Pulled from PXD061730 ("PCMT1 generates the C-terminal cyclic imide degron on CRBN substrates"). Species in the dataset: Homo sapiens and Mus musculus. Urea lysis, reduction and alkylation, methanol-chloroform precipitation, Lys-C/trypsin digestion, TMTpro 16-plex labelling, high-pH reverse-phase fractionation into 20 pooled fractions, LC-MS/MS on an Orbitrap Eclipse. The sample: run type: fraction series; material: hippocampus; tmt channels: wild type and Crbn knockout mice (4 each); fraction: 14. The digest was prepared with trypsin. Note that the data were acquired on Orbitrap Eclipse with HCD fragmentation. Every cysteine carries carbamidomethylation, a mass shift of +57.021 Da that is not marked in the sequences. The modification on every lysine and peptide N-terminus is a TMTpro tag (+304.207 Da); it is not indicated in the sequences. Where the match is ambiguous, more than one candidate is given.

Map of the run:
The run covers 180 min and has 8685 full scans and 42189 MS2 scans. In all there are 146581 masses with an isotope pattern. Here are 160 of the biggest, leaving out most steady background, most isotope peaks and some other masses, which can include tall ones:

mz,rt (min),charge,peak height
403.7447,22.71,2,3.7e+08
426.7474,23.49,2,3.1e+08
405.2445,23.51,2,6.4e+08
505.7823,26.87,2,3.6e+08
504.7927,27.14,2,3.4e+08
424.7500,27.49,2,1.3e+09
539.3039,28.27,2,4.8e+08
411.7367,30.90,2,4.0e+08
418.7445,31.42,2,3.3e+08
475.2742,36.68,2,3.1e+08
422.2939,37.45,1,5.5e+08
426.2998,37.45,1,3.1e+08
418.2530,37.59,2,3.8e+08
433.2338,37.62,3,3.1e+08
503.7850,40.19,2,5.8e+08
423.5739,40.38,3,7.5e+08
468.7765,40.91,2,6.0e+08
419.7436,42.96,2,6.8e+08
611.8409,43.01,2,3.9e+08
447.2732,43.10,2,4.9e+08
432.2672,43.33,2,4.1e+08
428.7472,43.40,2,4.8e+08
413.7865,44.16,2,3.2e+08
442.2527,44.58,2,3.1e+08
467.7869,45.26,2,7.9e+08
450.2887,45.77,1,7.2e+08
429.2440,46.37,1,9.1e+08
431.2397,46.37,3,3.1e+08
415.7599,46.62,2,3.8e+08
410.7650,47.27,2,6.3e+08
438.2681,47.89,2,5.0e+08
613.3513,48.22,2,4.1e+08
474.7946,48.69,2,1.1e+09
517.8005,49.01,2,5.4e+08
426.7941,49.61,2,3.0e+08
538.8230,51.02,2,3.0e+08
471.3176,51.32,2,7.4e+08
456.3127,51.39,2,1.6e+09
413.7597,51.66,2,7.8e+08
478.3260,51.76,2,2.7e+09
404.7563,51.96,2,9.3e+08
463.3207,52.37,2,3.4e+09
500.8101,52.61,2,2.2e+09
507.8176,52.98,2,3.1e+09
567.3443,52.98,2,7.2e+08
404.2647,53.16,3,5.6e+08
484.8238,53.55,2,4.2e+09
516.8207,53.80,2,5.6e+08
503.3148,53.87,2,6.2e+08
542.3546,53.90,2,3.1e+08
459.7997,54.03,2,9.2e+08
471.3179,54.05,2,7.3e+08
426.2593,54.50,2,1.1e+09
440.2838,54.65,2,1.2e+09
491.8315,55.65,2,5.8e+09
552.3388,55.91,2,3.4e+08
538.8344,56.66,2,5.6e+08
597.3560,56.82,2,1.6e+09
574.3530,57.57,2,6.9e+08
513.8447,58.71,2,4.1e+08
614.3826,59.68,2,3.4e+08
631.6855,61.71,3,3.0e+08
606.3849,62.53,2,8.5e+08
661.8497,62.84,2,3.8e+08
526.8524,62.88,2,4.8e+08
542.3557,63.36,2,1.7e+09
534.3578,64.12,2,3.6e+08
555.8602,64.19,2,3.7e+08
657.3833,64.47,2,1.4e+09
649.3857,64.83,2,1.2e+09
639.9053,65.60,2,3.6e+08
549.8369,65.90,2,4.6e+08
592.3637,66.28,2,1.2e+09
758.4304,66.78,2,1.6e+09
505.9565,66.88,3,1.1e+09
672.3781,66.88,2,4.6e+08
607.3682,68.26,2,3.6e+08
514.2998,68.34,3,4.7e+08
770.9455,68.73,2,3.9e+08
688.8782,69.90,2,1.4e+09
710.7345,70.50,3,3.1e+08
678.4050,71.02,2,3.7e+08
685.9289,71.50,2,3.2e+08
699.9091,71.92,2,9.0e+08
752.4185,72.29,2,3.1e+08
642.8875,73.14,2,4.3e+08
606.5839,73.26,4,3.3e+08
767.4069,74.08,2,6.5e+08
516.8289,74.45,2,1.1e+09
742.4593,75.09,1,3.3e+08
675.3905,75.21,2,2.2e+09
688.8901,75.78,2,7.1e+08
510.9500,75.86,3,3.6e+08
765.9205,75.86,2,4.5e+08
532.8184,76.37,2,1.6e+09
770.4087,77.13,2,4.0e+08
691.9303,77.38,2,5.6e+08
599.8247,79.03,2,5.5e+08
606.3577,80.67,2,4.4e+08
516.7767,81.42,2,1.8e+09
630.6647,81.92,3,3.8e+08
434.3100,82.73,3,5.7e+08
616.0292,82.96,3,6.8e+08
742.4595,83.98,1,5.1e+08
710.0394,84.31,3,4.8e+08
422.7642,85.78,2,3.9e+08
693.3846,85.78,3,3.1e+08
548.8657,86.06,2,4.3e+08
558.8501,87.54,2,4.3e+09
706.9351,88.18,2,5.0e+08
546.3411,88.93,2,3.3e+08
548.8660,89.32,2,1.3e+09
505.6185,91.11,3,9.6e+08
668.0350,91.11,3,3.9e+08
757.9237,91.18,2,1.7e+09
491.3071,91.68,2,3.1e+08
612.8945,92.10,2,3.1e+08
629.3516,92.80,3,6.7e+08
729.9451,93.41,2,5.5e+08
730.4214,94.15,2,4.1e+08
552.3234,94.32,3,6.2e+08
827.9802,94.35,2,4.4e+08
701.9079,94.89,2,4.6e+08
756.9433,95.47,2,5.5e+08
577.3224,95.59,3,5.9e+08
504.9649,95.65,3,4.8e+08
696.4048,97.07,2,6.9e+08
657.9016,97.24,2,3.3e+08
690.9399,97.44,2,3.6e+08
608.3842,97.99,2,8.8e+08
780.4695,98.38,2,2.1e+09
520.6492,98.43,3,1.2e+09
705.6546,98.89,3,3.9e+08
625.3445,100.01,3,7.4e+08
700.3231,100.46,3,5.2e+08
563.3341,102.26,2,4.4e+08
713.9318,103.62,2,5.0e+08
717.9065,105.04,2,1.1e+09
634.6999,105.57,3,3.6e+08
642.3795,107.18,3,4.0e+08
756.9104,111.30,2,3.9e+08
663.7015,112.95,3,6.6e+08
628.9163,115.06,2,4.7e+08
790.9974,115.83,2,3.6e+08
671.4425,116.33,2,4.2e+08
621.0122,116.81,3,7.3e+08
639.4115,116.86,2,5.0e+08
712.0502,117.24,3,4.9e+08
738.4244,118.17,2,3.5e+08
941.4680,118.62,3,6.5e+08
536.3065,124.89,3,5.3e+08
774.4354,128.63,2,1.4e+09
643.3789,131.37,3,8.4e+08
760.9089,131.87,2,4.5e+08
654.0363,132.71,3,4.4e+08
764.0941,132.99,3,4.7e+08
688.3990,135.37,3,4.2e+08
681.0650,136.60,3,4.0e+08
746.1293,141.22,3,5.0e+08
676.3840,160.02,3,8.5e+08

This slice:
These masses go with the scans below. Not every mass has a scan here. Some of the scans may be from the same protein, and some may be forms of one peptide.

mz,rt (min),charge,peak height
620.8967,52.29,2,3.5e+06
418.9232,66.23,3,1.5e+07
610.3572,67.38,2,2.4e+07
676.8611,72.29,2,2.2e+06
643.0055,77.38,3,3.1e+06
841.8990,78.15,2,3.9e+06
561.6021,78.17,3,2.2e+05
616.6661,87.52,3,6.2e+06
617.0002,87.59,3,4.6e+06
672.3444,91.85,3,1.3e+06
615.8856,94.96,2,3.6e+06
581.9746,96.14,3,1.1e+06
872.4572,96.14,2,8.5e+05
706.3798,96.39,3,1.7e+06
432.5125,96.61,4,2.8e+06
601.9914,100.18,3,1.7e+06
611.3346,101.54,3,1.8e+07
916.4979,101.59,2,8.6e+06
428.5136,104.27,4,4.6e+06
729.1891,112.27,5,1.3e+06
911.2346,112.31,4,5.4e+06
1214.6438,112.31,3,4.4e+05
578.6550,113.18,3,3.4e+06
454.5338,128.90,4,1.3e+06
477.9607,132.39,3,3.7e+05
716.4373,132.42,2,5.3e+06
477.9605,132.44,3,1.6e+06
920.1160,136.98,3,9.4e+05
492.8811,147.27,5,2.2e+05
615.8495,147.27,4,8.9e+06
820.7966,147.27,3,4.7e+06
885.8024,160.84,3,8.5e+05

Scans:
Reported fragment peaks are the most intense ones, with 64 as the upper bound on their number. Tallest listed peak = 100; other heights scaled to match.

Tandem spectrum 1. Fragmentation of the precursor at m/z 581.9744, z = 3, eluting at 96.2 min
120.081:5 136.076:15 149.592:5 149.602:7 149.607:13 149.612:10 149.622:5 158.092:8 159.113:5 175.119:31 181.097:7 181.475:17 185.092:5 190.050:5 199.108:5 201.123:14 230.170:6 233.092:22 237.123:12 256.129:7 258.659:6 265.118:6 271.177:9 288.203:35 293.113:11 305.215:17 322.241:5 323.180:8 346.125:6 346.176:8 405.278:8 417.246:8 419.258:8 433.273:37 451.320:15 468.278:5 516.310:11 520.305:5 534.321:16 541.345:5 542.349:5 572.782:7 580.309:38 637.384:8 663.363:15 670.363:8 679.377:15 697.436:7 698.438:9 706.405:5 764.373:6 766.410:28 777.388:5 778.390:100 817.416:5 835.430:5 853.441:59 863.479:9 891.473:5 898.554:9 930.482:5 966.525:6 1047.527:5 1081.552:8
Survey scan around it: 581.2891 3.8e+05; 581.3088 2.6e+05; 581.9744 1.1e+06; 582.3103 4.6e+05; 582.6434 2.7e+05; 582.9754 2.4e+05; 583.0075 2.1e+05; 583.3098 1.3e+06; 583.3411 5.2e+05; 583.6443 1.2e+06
Peptide: QTEDISSVYEIR (high, 99%)
Marked peaks:
175.119	y1
288.203	y2
417.246	y3
580.309	y4
679.377	y5
766.410	y6
853.441	y7
966.525	y8
1081.552	y9
433.273	b1
534.321	b2
663.363	b3
778.390	b4
891.473	b5
158.092	y1-NH3
271.177	y2-NH3
835.430	y7-H2O
516.310	b2-H2O
1047.527	b7-H2O
405.278	a1
863.479	a5
201.123	int IS
265.118	int YE-CO
293.113	int YE
346.125	int TED
136.076	imm Y
305.215	whole tag

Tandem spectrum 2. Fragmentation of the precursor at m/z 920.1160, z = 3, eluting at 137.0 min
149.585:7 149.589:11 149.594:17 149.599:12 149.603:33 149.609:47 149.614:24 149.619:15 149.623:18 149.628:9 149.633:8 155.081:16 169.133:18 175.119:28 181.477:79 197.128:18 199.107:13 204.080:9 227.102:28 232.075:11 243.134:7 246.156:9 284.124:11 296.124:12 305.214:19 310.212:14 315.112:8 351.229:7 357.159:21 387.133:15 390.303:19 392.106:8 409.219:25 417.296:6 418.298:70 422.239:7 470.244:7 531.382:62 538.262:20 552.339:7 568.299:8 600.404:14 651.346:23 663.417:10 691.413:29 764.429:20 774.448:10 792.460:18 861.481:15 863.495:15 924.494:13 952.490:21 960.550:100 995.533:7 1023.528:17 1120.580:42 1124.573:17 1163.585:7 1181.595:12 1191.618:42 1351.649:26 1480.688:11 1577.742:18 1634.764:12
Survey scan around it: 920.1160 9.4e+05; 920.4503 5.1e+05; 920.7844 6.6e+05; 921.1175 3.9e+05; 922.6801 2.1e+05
Peptide: ILCTCATGPECACPVLLEYAR (high, 99%)
Marked peaks:
175.119	y1
246.156	y2
409.219	y3
538.262	y4
651.346	y5
764.429	y6
863.495	y7
960.550	y8
1120.580	y9
1191.618	y10
1351.649	y11
1480.688	y12
1577.742	y13
1634.764	y14
418.298	b1
531.382	b2
691.413	b3
792.460	b4
952.490	b5
1023.528	b6
1124.573	b7
1181.595	b8
774.448	b4-H2O
1163.585	b8-H2O
390.303	a1
663.417	a3
924.494	a5
995.533	a6
155.081	int GP
169.133	int PV-CO
197.128	int PV
199.107	int PE-CO
204.080	int CA-CO
227.102	int PE
232.075	int CA
243.134	int LE
284.124	int GPE
310.212	int PVL
357.159	int CPV
387.133	int PEC
392.106	int CAC
470.244	int CPVL
552.339	int PVLLE
305.214	whole tag

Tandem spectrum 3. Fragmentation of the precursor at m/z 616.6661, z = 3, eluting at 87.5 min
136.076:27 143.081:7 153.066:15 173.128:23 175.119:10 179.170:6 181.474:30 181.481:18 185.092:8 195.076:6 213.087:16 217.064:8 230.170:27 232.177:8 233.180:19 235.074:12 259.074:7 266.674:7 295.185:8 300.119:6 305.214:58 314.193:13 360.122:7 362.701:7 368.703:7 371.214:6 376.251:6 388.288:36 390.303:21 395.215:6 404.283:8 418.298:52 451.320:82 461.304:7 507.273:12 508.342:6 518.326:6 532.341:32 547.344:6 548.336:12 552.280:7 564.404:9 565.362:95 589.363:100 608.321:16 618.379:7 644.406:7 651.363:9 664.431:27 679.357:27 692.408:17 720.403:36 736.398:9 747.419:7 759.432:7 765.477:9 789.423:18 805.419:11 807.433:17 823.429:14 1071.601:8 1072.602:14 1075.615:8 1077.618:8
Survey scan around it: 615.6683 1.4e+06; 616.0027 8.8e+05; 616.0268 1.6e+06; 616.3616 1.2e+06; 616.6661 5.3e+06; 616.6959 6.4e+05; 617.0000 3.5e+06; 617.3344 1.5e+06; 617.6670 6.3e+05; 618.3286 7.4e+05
Peptide: INGMSM(ox)ETVNK (low, 60%); else INGM(ox)SMETVNK (low, 40%)
Marked peaks, taking the likeliest candidate:
451.320	y1
565.362	y2
664.431	y3
765.477	y4
418.298	b1
532.341	b2
589.363	b3
720.403	b4
807.433	b5
548.336	y2-NH3
789.423	b5-H2O
390.303	a1
692.408	a4
217.064	int SM(ox)-H2O
235.074	int SM(ox)
305.214	whole tag

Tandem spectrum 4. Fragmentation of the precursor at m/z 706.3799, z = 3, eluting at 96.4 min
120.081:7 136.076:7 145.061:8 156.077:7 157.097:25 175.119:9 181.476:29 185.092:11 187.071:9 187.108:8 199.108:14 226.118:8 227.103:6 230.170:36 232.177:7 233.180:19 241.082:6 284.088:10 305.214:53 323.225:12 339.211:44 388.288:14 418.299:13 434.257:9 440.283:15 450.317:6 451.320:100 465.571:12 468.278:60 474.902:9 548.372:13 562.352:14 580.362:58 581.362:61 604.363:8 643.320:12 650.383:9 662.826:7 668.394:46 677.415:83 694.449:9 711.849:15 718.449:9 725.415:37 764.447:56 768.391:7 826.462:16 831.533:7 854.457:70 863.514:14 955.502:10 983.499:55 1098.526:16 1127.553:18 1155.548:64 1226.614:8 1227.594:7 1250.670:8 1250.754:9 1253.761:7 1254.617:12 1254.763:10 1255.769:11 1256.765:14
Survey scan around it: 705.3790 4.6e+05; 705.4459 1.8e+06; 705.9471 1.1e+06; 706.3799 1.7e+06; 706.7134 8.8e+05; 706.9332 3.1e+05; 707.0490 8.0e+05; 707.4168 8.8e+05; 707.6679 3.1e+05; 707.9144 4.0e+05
Peptide: YLSGEEN(deam)GVVSPEK (high, 99%)
Marked peaks:
451.320	y1
580.362	y2
677.415	y3
339.211	y3 2+
764.447	y4
863.514	y5
468.278	b1
581.362	b2
668.394	b3
725.415	b4
854.457	b5
983.499	b6
1098.526	b7
1155.548	b8
1254.617	b9
562.352	y2-H2O
650.383	b3-H2O
440.283	a1
826.462	a5
955.502	a6
1127.553	a8
1226.614	a9
145.061	int SG
157.097	int GV
185.092	int SP
187.071	int GE
187.108	int VS
199.108	int PE-CO
227.103	int PE
136.076	imm Y
305.214	whole tag

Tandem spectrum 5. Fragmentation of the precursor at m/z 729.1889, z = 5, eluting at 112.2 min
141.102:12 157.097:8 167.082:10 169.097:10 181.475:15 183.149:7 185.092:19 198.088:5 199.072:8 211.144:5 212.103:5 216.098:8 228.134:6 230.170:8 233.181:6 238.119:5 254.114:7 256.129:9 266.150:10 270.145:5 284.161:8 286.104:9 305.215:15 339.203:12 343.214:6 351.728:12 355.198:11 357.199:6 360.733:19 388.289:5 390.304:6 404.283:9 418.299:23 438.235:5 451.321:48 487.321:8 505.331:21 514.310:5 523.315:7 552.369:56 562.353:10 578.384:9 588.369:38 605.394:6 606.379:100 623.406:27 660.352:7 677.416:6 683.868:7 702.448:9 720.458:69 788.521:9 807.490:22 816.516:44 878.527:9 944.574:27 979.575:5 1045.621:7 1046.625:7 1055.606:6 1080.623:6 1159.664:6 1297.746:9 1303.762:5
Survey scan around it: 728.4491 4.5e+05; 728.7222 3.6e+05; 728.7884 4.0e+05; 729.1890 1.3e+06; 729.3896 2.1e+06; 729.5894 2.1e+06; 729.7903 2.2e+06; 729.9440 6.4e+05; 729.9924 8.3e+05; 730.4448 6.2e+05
Peptide: LSTPLQTNCTASESVVQSPSVATTASPATK (high, 99%)
Marked peaks:
451.321	y1
552.369	y2
623.406	y3
720.458	y4
360.733	y4 2+
807.490	y5
878.527	y6
979.575	y7
1080.623	y8
418.299	b1
505.331	b2
606.379	b3
816.516	b5
944.574	b6
1045.621	b7
1159.664	b8
605.394	y3-H2O
702.448	y4-H2O
351.728	y4-H2O 2+
487.321	b2-H2O
588.369	b3-H2O
390.304	a1
578.384	a3
788.521	a5
141.102	int PA-CO
157.097	int SP-CO
167.082	int SP-H2O
169.097	int PA
183.149	int PL-CO
185.092	int SP
198.088	int TN-H2O
211.144	int PL
216.098	int TN
228.134	int VQ
238.119	int ASP-H2O
256.129	int ASP
266.150	int PSV-H2O
270.145	int PAT
284.161	int PSV
339.203	int PLQ
355.198	int PSVA
305.215	whole tag
1046.625	b7 iso1

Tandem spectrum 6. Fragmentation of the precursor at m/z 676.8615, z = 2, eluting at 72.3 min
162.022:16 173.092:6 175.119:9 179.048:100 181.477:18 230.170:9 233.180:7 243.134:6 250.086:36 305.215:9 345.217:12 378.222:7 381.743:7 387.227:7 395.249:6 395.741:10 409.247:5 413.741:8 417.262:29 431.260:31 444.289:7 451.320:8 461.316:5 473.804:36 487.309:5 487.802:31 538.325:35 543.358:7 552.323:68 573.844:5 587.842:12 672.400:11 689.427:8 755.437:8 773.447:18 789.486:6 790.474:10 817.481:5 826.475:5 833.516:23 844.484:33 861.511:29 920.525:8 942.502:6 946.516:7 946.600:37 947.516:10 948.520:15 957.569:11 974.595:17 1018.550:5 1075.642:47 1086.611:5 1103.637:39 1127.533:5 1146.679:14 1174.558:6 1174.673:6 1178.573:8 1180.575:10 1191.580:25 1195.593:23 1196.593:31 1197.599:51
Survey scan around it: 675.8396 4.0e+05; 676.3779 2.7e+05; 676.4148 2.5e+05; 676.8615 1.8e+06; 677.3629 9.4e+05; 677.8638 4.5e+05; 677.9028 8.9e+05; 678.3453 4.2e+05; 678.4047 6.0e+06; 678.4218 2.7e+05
Peptide: RVETALEAC (high, 99%)
Marked peaks:
179.048	y1
250.086	y2
461.316	b1
689.427	b3
790.474	b4
395.741	b4 2+
861.511	b5
431.260	b5 2+
974.595	b6
487.802	b6 2+
1103.637	b7
552.323	b7 2+
1174.673	b8
587.842	b8 2+
543.358	b2-NH3
672.400	b3-NH3
773.447	b4-NH3
387.227	b4-NH3 2+
844.484	b5-NH3
957.569	b6-NH3
1086.611	b7-NH3
833.516	a5
946.600	a6
1075.642	a7
1146.679	a8
173.092	int TA
243.134	int LE
305.215	whole tag

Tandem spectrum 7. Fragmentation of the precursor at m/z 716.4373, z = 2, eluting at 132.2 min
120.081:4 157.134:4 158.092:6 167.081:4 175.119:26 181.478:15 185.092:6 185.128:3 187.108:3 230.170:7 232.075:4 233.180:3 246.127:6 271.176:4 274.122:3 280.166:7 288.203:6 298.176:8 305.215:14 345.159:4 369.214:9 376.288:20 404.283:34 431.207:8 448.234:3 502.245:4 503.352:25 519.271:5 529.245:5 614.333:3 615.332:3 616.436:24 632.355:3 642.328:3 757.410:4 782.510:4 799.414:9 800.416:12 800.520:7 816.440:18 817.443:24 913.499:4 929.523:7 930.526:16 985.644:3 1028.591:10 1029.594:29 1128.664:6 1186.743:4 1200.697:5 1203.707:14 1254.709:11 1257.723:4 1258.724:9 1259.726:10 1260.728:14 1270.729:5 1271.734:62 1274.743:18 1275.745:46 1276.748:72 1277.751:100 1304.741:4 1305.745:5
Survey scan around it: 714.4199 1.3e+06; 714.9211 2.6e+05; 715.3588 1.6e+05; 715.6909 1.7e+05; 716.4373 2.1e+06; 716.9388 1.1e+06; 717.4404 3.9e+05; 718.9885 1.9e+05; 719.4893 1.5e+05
Peptide: VVLPSLACLR (high, 99%)
Marked peaks:
175.119	y1
288.203	y2
448.234	y3
519.271	y4
632.355	y5
816.440	y7
929.523	y8
1028.591	y9
404.283	b1
503.352	b2
616.436	b3
800.520	b5
158.092	y1-NH3
271.176	y2-NH3
431.207	y3-NH3
502.245	y4-NH3
615.332	y5-NH3
799.414	y7-NH3
782.510	b5-H2O
376.288	a1
280.166	int LPS-H2O
298.176	int LPS
345.159	int LAC
369.214	int PSLA
529.245	int PSLAC
642.328	int PSLACL
305.215	whole tag

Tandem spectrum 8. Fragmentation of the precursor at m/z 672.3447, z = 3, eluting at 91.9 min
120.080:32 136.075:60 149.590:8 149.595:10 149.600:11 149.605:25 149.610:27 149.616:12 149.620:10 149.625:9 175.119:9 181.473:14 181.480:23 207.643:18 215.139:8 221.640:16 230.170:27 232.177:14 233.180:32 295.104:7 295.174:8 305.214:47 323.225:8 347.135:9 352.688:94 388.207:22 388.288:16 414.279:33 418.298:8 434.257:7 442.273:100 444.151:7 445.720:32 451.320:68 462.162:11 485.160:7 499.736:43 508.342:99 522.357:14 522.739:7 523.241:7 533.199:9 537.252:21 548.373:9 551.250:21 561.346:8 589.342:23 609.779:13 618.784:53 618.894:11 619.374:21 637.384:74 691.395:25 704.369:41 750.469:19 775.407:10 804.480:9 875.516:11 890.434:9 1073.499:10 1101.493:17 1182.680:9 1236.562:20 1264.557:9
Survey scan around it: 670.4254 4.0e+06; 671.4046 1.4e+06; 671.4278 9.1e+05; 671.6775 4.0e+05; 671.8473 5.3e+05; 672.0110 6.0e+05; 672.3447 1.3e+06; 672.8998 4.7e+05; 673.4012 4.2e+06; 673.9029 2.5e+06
Peptide: unknown

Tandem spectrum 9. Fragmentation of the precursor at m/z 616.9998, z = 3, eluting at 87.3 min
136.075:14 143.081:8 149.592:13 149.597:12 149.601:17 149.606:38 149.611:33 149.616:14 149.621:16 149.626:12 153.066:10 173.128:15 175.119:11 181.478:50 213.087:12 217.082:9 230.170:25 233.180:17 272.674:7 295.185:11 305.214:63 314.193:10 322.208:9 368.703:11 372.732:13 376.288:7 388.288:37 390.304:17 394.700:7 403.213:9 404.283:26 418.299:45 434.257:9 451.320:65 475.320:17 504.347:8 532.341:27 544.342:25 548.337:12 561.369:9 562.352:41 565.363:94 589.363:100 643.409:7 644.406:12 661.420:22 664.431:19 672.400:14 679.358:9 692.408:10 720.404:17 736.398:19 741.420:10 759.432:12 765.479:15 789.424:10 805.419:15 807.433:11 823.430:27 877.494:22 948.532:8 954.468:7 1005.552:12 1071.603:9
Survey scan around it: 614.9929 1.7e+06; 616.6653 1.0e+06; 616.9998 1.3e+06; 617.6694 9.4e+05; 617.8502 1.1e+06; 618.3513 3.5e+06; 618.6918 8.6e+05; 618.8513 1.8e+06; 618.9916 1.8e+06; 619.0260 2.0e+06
Peptide: INGM(ox)SMETVNK selected as M+1 (fairly high, 90%); else INGMSM(ox)ETVNK selected as M+1 (very low, 10%)
Marked peaks, taking the likeliest candidate:
451.320	y1
565.363	y2
664.431	y3
765.479	y4
418.299	b1
532.341	b2
589.363	b3
736.398	b4
823.430	b5
954.468	b6
548.337	y2-NH3
877.494	y5-NH3
672.400	b4-CH4SO
759.432	b5-CH4SO
805.419	b5-H2O
390.304	a1
504.347	a2
561.369	a3
305.214	whole tag

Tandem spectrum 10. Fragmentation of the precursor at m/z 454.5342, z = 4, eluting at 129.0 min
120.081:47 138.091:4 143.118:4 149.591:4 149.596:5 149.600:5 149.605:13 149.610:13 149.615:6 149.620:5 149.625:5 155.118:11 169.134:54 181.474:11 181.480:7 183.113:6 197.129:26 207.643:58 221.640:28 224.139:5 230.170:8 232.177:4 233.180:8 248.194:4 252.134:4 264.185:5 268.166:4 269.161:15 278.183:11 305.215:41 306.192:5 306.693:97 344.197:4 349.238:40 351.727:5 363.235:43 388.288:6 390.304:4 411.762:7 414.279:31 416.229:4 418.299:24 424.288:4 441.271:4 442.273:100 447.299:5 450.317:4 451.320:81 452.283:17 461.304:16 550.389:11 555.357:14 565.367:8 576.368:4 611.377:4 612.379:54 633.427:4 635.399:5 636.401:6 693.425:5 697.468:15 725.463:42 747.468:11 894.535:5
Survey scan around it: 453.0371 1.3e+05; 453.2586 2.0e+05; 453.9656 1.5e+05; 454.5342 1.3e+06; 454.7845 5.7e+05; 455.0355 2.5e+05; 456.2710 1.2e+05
Peptide: HLGLPVFNT(-h2o)VK (fairly high, 90%)
Marked peaks:
451.320	y1
550.389	y2
633.427	y3
747.468	y4
894.535	y5
442.273	b1
221.640	b1 2+
555.357	b2
278.183	b2 2+
612.379	b3
306.693	b3 2+
725.463	b4
363.235	b4 2+
411.762	b5 2+
414.279	a1
697.468	a4
155.118	int T(-h2o)V-CO
169.134	int PV-CO
183.113	int T(-h2o)V
197.129	int PV
268.166	int GLP
344.197	int PVF
120.081	imm F
305.215	whole tag

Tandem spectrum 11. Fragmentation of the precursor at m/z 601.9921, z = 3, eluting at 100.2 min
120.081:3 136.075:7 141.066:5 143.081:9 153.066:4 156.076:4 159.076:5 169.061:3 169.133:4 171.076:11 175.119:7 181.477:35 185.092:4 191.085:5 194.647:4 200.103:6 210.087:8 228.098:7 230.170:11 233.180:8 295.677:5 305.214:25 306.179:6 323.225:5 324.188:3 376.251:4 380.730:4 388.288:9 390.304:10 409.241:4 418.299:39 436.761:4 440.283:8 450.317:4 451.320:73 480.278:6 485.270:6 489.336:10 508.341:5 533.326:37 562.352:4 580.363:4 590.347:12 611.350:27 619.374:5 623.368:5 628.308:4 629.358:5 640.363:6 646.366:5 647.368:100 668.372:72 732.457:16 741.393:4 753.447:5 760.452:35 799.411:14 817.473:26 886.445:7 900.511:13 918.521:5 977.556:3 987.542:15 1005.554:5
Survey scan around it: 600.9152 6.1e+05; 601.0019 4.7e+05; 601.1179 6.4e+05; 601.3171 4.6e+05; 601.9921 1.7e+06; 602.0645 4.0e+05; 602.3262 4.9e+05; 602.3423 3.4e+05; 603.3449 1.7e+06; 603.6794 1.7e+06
Peptide: LN(deam)GGLGTSMGCK (high, 99%)
Marked peaks:
451.320	y1
611.350	y2
306.179	y2 2+
668.372	y3
799.411	y4
886.445	y5
418.299	b1
533.326	b2
590.347	b3
647.368	b4
760.452	b5
817.473	b6
918.521	b7
1005.554	b8
629.358	b4-H2O
900.511	b7-H2O
987.542	b8-H2O
390.304	a1
562.352	a3
619.374	a4
732.457	a5
977.556	a8
141.066	int GT-H2O
159.076	int GT
305.214	whole tag

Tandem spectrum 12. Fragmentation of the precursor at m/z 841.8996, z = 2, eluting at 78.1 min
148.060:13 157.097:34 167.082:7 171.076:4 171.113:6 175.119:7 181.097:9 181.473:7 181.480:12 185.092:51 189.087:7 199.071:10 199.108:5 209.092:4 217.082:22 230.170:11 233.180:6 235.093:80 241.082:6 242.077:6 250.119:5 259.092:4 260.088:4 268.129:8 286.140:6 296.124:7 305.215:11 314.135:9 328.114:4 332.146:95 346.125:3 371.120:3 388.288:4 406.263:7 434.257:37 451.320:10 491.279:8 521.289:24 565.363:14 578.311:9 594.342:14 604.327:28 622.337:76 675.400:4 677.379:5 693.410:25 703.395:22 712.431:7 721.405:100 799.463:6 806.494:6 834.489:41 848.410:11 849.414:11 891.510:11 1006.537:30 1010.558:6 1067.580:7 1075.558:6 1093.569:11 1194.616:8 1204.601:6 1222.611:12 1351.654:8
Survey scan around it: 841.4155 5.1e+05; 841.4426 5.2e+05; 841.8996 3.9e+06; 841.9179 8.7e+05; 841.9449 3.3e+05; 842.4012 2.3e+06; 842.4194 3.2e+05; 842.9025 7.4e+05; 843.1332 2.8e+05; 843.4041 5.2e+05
Peptide: ESTVLGDSEEPSE (high, 99%)
Marked peaks:
148.060	y1
235.093	y2
332.146	y3
434.257	b1
521.289	b2
622.337	b3
721.405	b4
834.489	b5
891.510	b6
1006.537	b7
1093.569	b8
1222.611	b9
1351.654	b10
217.082	y2-H2O
314.135	y3-H2O
604.327	b3-H2O
703.395	b4-H2O
1075.558	b8-H2O
1204.601	b9-H2O
406.263	a1
594.342	a3
693.410	a4
806.494	a5
1194.616	a9
157.097	int PS-CO
167.082	int PS-H2O
171.076	int ST-H2O
171.113	int LG
185.092	int PS
189.087	int ST
241.082	int EE-H2O
242.077	int GDS-H2O
259.092	int EE
260.088	int GDS
286.140	int LGD
328.114	int SEE-H2O
346.125	int SEE
305.215	whole tag

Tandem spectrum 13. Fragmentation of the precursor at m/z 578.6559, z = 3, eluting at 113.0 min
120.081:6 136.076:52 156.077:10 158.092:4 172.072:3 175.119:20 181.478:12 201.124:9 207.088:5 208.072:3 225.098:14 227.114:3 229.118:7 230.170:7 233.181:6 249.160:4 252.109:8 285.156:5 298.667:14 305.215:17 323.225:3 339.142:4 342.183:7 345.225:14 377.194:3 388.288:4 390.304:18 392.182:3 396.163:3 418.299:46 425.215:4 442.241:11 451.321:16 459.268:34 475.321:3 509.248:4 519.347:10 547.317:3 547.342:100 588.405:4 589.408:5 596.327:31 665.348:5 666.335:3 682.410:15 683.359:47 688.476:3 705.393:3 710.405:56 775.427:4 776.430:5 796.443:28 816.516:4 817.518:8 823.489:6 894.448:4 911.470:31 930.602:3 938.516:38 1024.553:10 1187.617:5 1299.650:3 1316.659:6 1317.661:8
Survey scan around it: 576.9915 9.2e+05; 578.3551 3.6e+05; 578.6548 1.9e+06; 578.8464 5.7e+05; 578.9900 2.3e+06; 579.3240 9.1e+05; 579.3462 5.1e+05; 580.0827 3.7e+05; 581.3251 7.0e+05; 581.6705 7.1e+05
Peptide: IEYLDLSHNGLR (high, 99%)
Marked peaks:
175.119	y1
345.225	y3
459.268	y4
596.327	y5
298.667	y5 2+
683.359	y6
342.183	y6 2+
796.443	y7
911.470	y8
1024.553	y9
1187.617	y10
1316.659	y11
418.299	b1
547.342	b2
710.405	b3
823.489	b4
938.516	b5
158.092	y1-NH3
442.241	y4-NH3
665.348	y6-H2O
666.335	y6-NH3
894.448	y8-NH3
390.304	a1
519.347	a2
682.410	a3
172.072	int NG
201.124	int LS
207.088	int SH-H2O
225.098	int SH
229.118	int LD
252.109	int HN
285.156	int NGL
339.142	int SHN
392.182	int YLD
396.163	int SHNG
136.076	imm Y
305.215	whole tag
1317.661	y11 iso1

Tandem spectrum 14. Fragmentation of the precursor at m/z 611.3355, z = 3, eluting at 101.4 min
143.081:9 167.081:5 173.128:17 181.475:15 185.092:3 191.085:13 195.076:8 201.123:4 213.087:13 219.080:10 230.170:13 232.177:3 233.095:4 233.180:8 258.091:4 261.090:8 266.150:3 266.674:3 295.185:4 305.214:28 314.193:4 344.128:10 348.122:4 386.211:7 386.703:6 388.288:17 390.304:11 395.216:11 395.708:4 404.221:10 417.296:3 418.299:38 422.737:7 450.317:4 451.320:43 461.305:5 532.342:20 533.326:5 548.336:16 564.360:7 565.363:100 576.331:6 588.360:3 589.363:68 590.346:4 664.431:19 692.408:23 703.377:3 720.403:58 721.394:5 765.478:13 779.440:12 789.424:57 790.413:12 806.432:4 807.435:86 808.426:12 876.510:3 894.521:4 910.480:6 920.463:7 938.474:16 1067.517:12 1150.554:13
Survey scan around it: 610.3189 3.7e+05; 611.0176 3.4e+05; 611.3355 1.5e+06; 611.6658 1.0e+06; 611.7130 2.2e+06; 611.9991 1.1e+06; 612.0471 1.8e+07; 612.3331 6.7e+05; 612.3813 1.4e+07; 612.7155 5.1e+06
Peptide: INGMSMETVNK (high, 99%)
Marked peaks:
451.320	y1
565.363	y2
664.431	y3
765.478	y4
894.521	y5
418.299	b1
532.342	b2
589.363	b3
720.403	b4
807.435	b5
938.474	b6
1067.517	b7
548.336	y2-NH3
876.510	y5-H2O
703.377	b4-NH3
789.424	b5-H2O
790.413	b5-NH3
920.463	b6-H2O
1150.554	b8-H2O
390.304	a1
692.408	a4
779.440	a5
910.480	a6
173.128	int TV-CO
191.085	int MS-CO
201.123	int TV
219.080	int MS
233.095	int ME-CO
261.090	int ME
348.122	int SME
305.214	whole tag

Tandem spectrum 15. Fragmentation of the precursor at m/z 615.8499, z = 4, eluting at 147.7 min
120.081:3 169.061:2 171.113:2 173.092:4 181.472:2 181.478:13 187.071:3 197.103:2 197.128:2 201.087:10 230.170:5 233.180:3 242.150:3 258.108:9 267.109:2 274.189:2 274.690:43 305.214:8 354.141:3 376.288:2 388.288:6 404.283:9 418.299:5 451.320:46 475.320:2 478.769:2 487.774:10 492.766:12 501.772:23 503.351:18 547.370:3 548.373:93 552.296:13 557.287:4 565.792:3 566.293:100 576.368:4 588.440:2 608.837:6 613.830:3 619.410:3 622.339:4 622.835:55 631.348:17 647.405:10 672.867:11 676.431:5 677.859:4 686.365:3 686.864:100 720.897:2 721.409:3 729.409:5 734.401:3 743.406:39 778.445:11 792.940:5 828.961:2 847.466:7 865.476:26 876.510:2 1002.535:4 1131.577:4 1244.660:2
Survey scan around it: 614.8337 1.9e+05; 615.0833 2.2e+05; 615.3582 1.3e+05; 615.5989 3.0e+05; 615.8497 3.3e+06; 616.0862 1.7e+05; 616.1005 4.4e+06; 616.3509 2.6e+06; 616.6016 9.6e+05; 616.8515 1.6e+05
Peptide: LGTAMSHEIQLVAEGAPK (high, 99%)
Marked peaks:
451.320	y1
548.373	y2
274.690	y2 2+
619.410	y3
676.431	y4
876.510	y6
418.299	b1
475.320	b2
576.368	b3
647.405	b4
778.445	b5
865.476	b6
1002.535	b7
501.772	b7 2+
1131.577	b8
566.293	b8 2+
1244.660	b9
622.835	b9 2+
686.864	b10 2+
743.406	b11 2+
792.940	b12 2+
721.409	y11-NH3 2+
847.466	b6-H2O
492.766	b7-H2O 2+
557.287	b8-H2O 2+
613.830	b9-H2O 2+
677.859	b10-H2O 2+
734.401	b11-H2O 2+
169.061	int EG-H2O
171.113	int VA
173.092	int TA
187.071	int EG
201.087	int AE
242.150	int IQ
258.108	int AEG
267.109	int HE
354.141	int SHE
305.214	whole tag

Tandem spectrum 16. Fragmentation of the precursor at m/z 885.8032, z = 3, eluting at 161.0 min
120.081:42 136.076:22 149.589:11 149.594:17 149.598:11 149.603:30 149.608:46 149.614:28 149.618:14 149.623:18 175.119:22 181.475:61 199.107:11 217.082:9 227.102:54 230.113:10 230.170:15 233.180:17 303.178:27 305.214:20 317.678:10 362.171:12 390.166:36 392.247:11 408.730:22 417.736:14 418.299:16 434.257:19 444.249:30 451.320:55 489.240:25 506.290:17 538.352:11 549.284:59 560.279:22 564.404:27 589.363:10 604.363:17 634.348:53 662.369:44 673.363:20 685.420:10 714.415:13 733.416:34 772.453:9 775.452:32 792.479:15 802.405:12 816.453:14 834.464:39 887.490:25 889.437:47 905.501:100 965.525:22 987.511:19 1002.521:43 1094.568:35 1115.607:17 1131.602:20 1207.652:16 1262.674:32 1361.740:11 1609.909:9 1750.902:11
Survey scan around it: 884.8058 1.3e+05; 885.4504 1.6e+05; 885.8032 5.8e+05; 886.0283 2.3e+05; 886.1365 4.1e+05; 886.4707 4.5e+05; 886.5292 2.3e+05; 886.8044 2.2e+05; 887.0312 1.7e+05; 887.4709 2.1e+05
Peptide: SNQVTAPEYVFLISELAGEQR (high, 99%)
Marked peaks:
175.119	y1
303.178	y2
489.240	y4
560.279	y5
673.363	y6
802.405	y7
889.437	y8
1002.521	y9
1115.607	y10
1262.674	y11
1361.740	y12
1750.902	y15
392.247	b1
506.290	b2
634.348	b3
733.416	b4
834.464	b5
905.501	b6
1131.602	b8
816.453	b5-H2O
887.490	b6-H2O
199.107	int PE-CO
217.082	int SE
227.102	int PE
390.166	int PEY
120.081	imm F
136.076	imm Y
305.214	whole tag

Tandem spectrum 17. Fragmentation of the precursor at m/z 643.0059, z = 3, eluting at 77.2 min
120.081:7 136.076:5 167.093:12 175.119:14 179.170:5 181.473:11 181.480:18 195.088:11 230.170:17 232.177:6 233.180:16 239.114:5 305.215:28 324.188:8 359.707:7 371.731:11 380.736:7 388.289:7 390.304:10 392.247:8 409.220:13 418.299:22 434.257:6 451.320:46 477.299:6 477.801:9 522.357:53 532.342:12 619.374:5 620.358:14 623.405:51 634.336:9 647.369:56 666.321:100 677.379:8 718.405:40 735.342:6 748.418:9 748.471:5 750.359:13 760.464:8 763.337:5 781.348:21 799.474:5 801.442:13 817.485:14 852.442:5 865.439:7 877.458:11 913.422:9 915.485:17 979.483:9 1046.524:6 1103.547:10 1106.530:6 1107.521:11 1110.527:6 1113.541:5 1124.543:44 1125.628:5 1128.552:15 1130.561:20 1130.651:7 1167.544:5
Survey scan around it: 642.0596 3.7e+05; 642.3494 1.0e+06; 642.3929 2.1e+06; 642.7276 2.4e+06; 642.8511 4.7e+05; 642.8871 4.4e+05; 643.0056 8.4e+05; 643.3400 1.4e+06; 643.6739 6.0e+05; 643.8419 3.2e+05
Peptide: INDAM(ox)NMGHTAK (high, 98%)
Marked peaks:
451.320	y1
522.357	y2
623.405	y3
760.464	y4
380.736	y4 2+
817.485	y5
418.299	b1
532.342	b2
647.369	b3
718.405	b4
865.439	b5
979.483	b6
1110.527	b7
1167.544	b8
371.731	y4-H2O 2+
799.474	y5-H2O
801.442	b5-CH4SO
915.485	b6-CH4SO
1046.524	b7-CH4SO
1103.547	b8-CH4SO
390.304	a1
619.374	a3
305.215	whole tag

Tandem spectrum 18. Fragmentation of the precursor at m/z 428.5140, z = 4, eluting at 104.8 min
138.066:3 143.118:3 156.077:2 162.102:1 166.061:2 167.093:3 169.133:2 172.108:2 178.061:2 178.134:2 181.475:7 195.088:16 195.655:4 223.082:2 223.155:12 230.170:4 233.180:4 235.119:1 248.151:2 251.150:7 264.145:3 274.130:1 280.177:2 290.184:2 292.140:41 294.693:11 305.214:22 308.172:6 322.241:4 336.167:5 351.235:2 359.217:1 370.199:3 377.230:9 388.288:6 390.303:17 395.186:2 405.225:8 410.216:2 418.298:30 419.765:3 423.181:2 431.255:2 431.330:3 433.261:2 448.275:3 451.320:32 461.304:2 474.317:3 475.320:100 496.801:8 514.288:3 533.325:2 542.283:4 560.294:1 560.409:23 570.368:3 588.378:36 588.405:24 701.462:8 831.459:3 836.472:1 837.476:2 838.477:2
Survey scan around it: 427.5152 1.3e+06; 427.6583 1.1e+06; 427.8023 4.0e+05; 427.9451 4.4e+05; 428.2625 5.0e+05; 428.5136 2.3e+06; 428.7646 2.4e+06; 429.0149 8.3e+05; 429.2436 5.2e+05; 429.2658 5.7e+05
Peptide: IGIMPGHIHK (high, 99%)
Marked peaks:
451.320	y1
588.378	y2
294.693	y2 2+
701.462	y3
351.235	y3 2+
419.765	y4 2+
280.177	y4 3+
448.275	y5 2+
496.801	y6 2+
418.298	b1
475.320	b2
588.405	b3
570.368	y2-H2O
390.303	a1
560.409	a3
167.093	int GH-CO
195.088	int GH
223.155	int HI-CO
251.150	int HI
292.140	int PGH
308.172	int GHI
405.225	int PGHI
423.181	int MPGH
542.283	int PGHIH
305.214	whole tag

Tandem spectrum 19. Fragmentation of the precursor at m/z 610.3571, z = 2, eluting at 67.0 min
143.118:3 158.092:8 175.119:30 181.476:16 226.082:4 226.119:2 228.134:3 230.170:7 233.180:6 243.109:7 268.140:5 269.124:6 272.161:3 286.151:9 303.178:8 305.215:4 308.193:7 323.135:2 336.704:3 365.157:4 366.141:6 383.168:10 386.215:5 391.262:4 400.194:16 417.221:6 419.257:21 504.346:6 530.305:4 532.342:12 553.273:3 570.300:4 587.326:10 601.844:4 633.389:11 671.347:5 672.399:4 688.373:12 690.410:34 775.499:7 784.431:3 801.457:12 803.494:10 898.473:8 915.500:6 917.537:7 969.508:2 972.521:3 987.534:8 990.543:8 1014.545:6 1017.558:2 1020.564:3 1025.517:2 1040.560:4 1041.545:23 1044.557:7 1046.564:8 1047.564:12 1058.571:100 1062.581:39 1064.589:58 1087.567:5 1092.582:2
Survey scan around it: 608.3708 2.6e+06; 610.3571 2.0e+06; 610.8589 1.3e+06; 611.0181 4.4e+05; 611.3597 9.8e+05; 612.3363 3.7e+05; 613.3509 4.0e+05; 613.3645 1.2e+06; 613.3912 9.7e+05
Peptide: NLTGLNQR (high, 99%)
Marked peaks:
175.119	y1
303.178	y2
417.221	y3
530.305	y4
587.326	y5
688.373	y6
801.457	y7
419.257	b1
532.342	b2
633.389	b3
690.410	b4
803.494	b5
917.537	b6
158.092	y1-NH3
286.151	y2-NH3
400.194	y3-NH3
570.300	y5-NH3
671.347	y6-NH3
784.431	y7-NH3
672.399	b4-H2O
391.262	a1
504.346	a2
775.499	a5
601.844	precursor-NH3 2+
272.161	int LTG
305.215	whole tag

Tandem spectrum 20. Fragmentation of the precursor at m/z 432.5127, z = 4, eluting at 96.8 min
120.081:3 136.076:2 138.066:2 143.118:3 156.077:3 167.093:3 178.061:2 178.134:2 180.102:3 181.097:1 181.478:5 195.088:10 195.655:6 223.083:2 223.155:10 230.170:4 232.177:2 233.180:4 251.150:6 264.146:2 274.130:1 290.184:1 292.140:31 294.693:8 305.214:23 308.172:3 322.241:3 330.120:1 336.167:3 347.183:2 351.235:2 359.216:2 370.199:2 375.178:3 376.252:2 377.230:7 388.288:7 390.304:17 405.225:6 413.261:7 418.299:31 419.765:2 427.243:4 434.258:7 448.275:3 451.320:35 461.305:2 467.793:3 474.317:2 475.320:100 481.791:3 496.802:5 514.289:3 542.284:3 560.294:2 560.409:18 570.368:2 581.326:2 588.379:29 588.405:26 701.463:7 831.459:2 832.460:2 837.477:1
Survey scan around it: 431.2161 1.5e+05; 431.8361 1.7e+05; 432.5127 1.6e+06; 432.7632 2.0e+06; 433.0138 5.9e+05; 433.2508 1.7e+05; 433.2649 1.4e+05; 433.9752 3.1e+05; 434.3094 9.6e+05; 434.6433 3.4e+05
Compared with scan 18, this peptide measures about 15.99 Da heavier. Recurring here: scan 18's y1, y2, y2 2+, y3, y3 2+, y4 2+, y5 2+ and y6 2+.
Peptide: IGIM(ox)PGHIHK (high, 99%)
Marked peaks:
451.320	y1
588.379	y2
294.693	y2 2+
701.463	y3
351.235	y3 2+
419.765	y4 2+
448.275	y5 2+
496.802	y6 2+
418.299	b1
475.320	b2
588.405	b3
570.368	y2-H2O
390.304	a1
560.409	a3
167.093	int GH-CO
195.088	int GH
223.155	int HI-CO
251.150	int HI
292.140	int PGH
308.172	int GHI
405.225	int PGHI
542.284	int PGHIH
305.214	whole tag

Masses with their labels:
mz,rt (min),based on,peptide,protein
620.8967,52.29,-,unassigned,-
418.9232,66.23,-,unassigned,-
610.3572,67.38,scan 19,NLTGLNQR,Coq9
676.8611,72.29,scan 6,RVETALEAC,Plcb1
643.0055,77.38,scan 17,INDAM(ox)NMGHTAK,Coq9
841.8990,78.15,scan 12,ESTVLGDSEEPSE,Chm
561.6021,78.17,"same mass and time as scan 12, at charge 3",ESTVLGDSEEPSE,Chm
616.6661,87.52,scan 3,INGMSM(ox)ETVNK (site uncertain),L1cam
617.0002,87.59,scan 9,INGM(ox)SMETVNK selected as M+1 (site uncertain),L1cam
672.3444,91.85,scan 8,unassigned,-
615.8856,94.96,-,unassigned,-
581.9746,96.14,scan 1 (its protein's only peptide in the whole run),QTEDISSVYEIR,Pnck (rests on one peptide)
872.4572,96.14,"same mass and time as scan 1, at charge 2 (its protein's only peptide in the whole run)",QTEDISSVYEIR,Pnck (rests on one peptide)
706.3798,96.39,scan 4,YLSGEEN(deam)GVVSPEK,Plcb1
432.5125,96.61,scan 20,IGIM(ox)PGHIHK,Suclg1
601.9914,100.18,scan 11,LN(deam)GGLGTSMGCK,Ugp2
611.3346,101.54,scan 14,INGMSMETVNK,L1cam
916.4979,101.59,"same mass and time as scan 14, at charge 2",INGMSMETVNK,L1cam
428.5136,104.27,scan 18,IGIMPGHIHK,Suclg1
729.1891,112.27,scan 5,LSTPLQTNCTASESVVQSPSVATTASPATK,Aimp1
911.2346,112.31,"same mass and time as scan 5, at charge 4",LSTPLQTNCTASESVVQSPSVATTASPATK,Aimp1
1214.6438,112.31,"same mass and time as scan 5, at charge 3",LSTPLQTNCTASESVVQSPSVATTASPATK,Aimp1
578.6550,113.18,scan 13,IEYLDLSHNGLR,Nisch
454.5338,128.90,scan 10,HLGLPVFNT(-h2o)VK,Suclg1
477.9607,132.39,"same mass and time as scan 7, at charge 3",VVLPSLACLR,Plcb1
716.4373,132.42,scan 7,VVLPSLACLR,Plcb1
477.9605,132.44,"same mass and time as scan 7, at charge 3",VVLPSLACLR,Plcb1
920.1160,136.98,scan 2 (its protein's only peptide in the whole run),ILCTCATGPECACPVLLEYAR,Vwf (rests on one peptide)
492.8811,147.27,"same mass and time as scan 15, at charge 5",LGTAMSHEIQLVAEGAPK,L1cam
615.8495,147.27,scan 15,LGTAMSHEIQLVAEGAPK,L1cam
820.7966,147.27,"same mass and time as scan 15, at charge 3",LGTAMSHEIQLVAEGAPK,L1cam
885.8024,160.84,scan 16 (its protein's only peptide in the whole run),SNQVTAPEYVFLISELAGEQR,Sbno1 (rests on one peptide)

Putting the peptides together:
- Scans 3, 9, 14 and 15: 2 peptides of Neural cell adhesion molecule L1 (L1cam, P11627). These scans cover residues 119-136 and 367-377 of its 1260 residues.
- Scans 4, 6 and 7: 3 peptides of 1-phosphatidylinositol 4,5-bisphosphate phosphodiesterase beta-1 (Plcb1, Q9Z1B3). These scans cover residues 184-192, 298-311 and 737-746 of its 1216 residues.
- Scans 10, 18 and 20: 2 peptides of Succinate--CoA ligase [ADP/GDP-forming] subunit alpha, mitochondrial (Suclg1, Q9WUM5). These scans cover residues 95-105 and 183-192 of its 346 residues.
- Scans 17 and 19: 2 peptides of Ubiquinone biosynthesis protein COQ9, mitochondrial (Coq9, Q8K1Z0). These scans cover residues 272-283 and 305-312 of its 313 residues.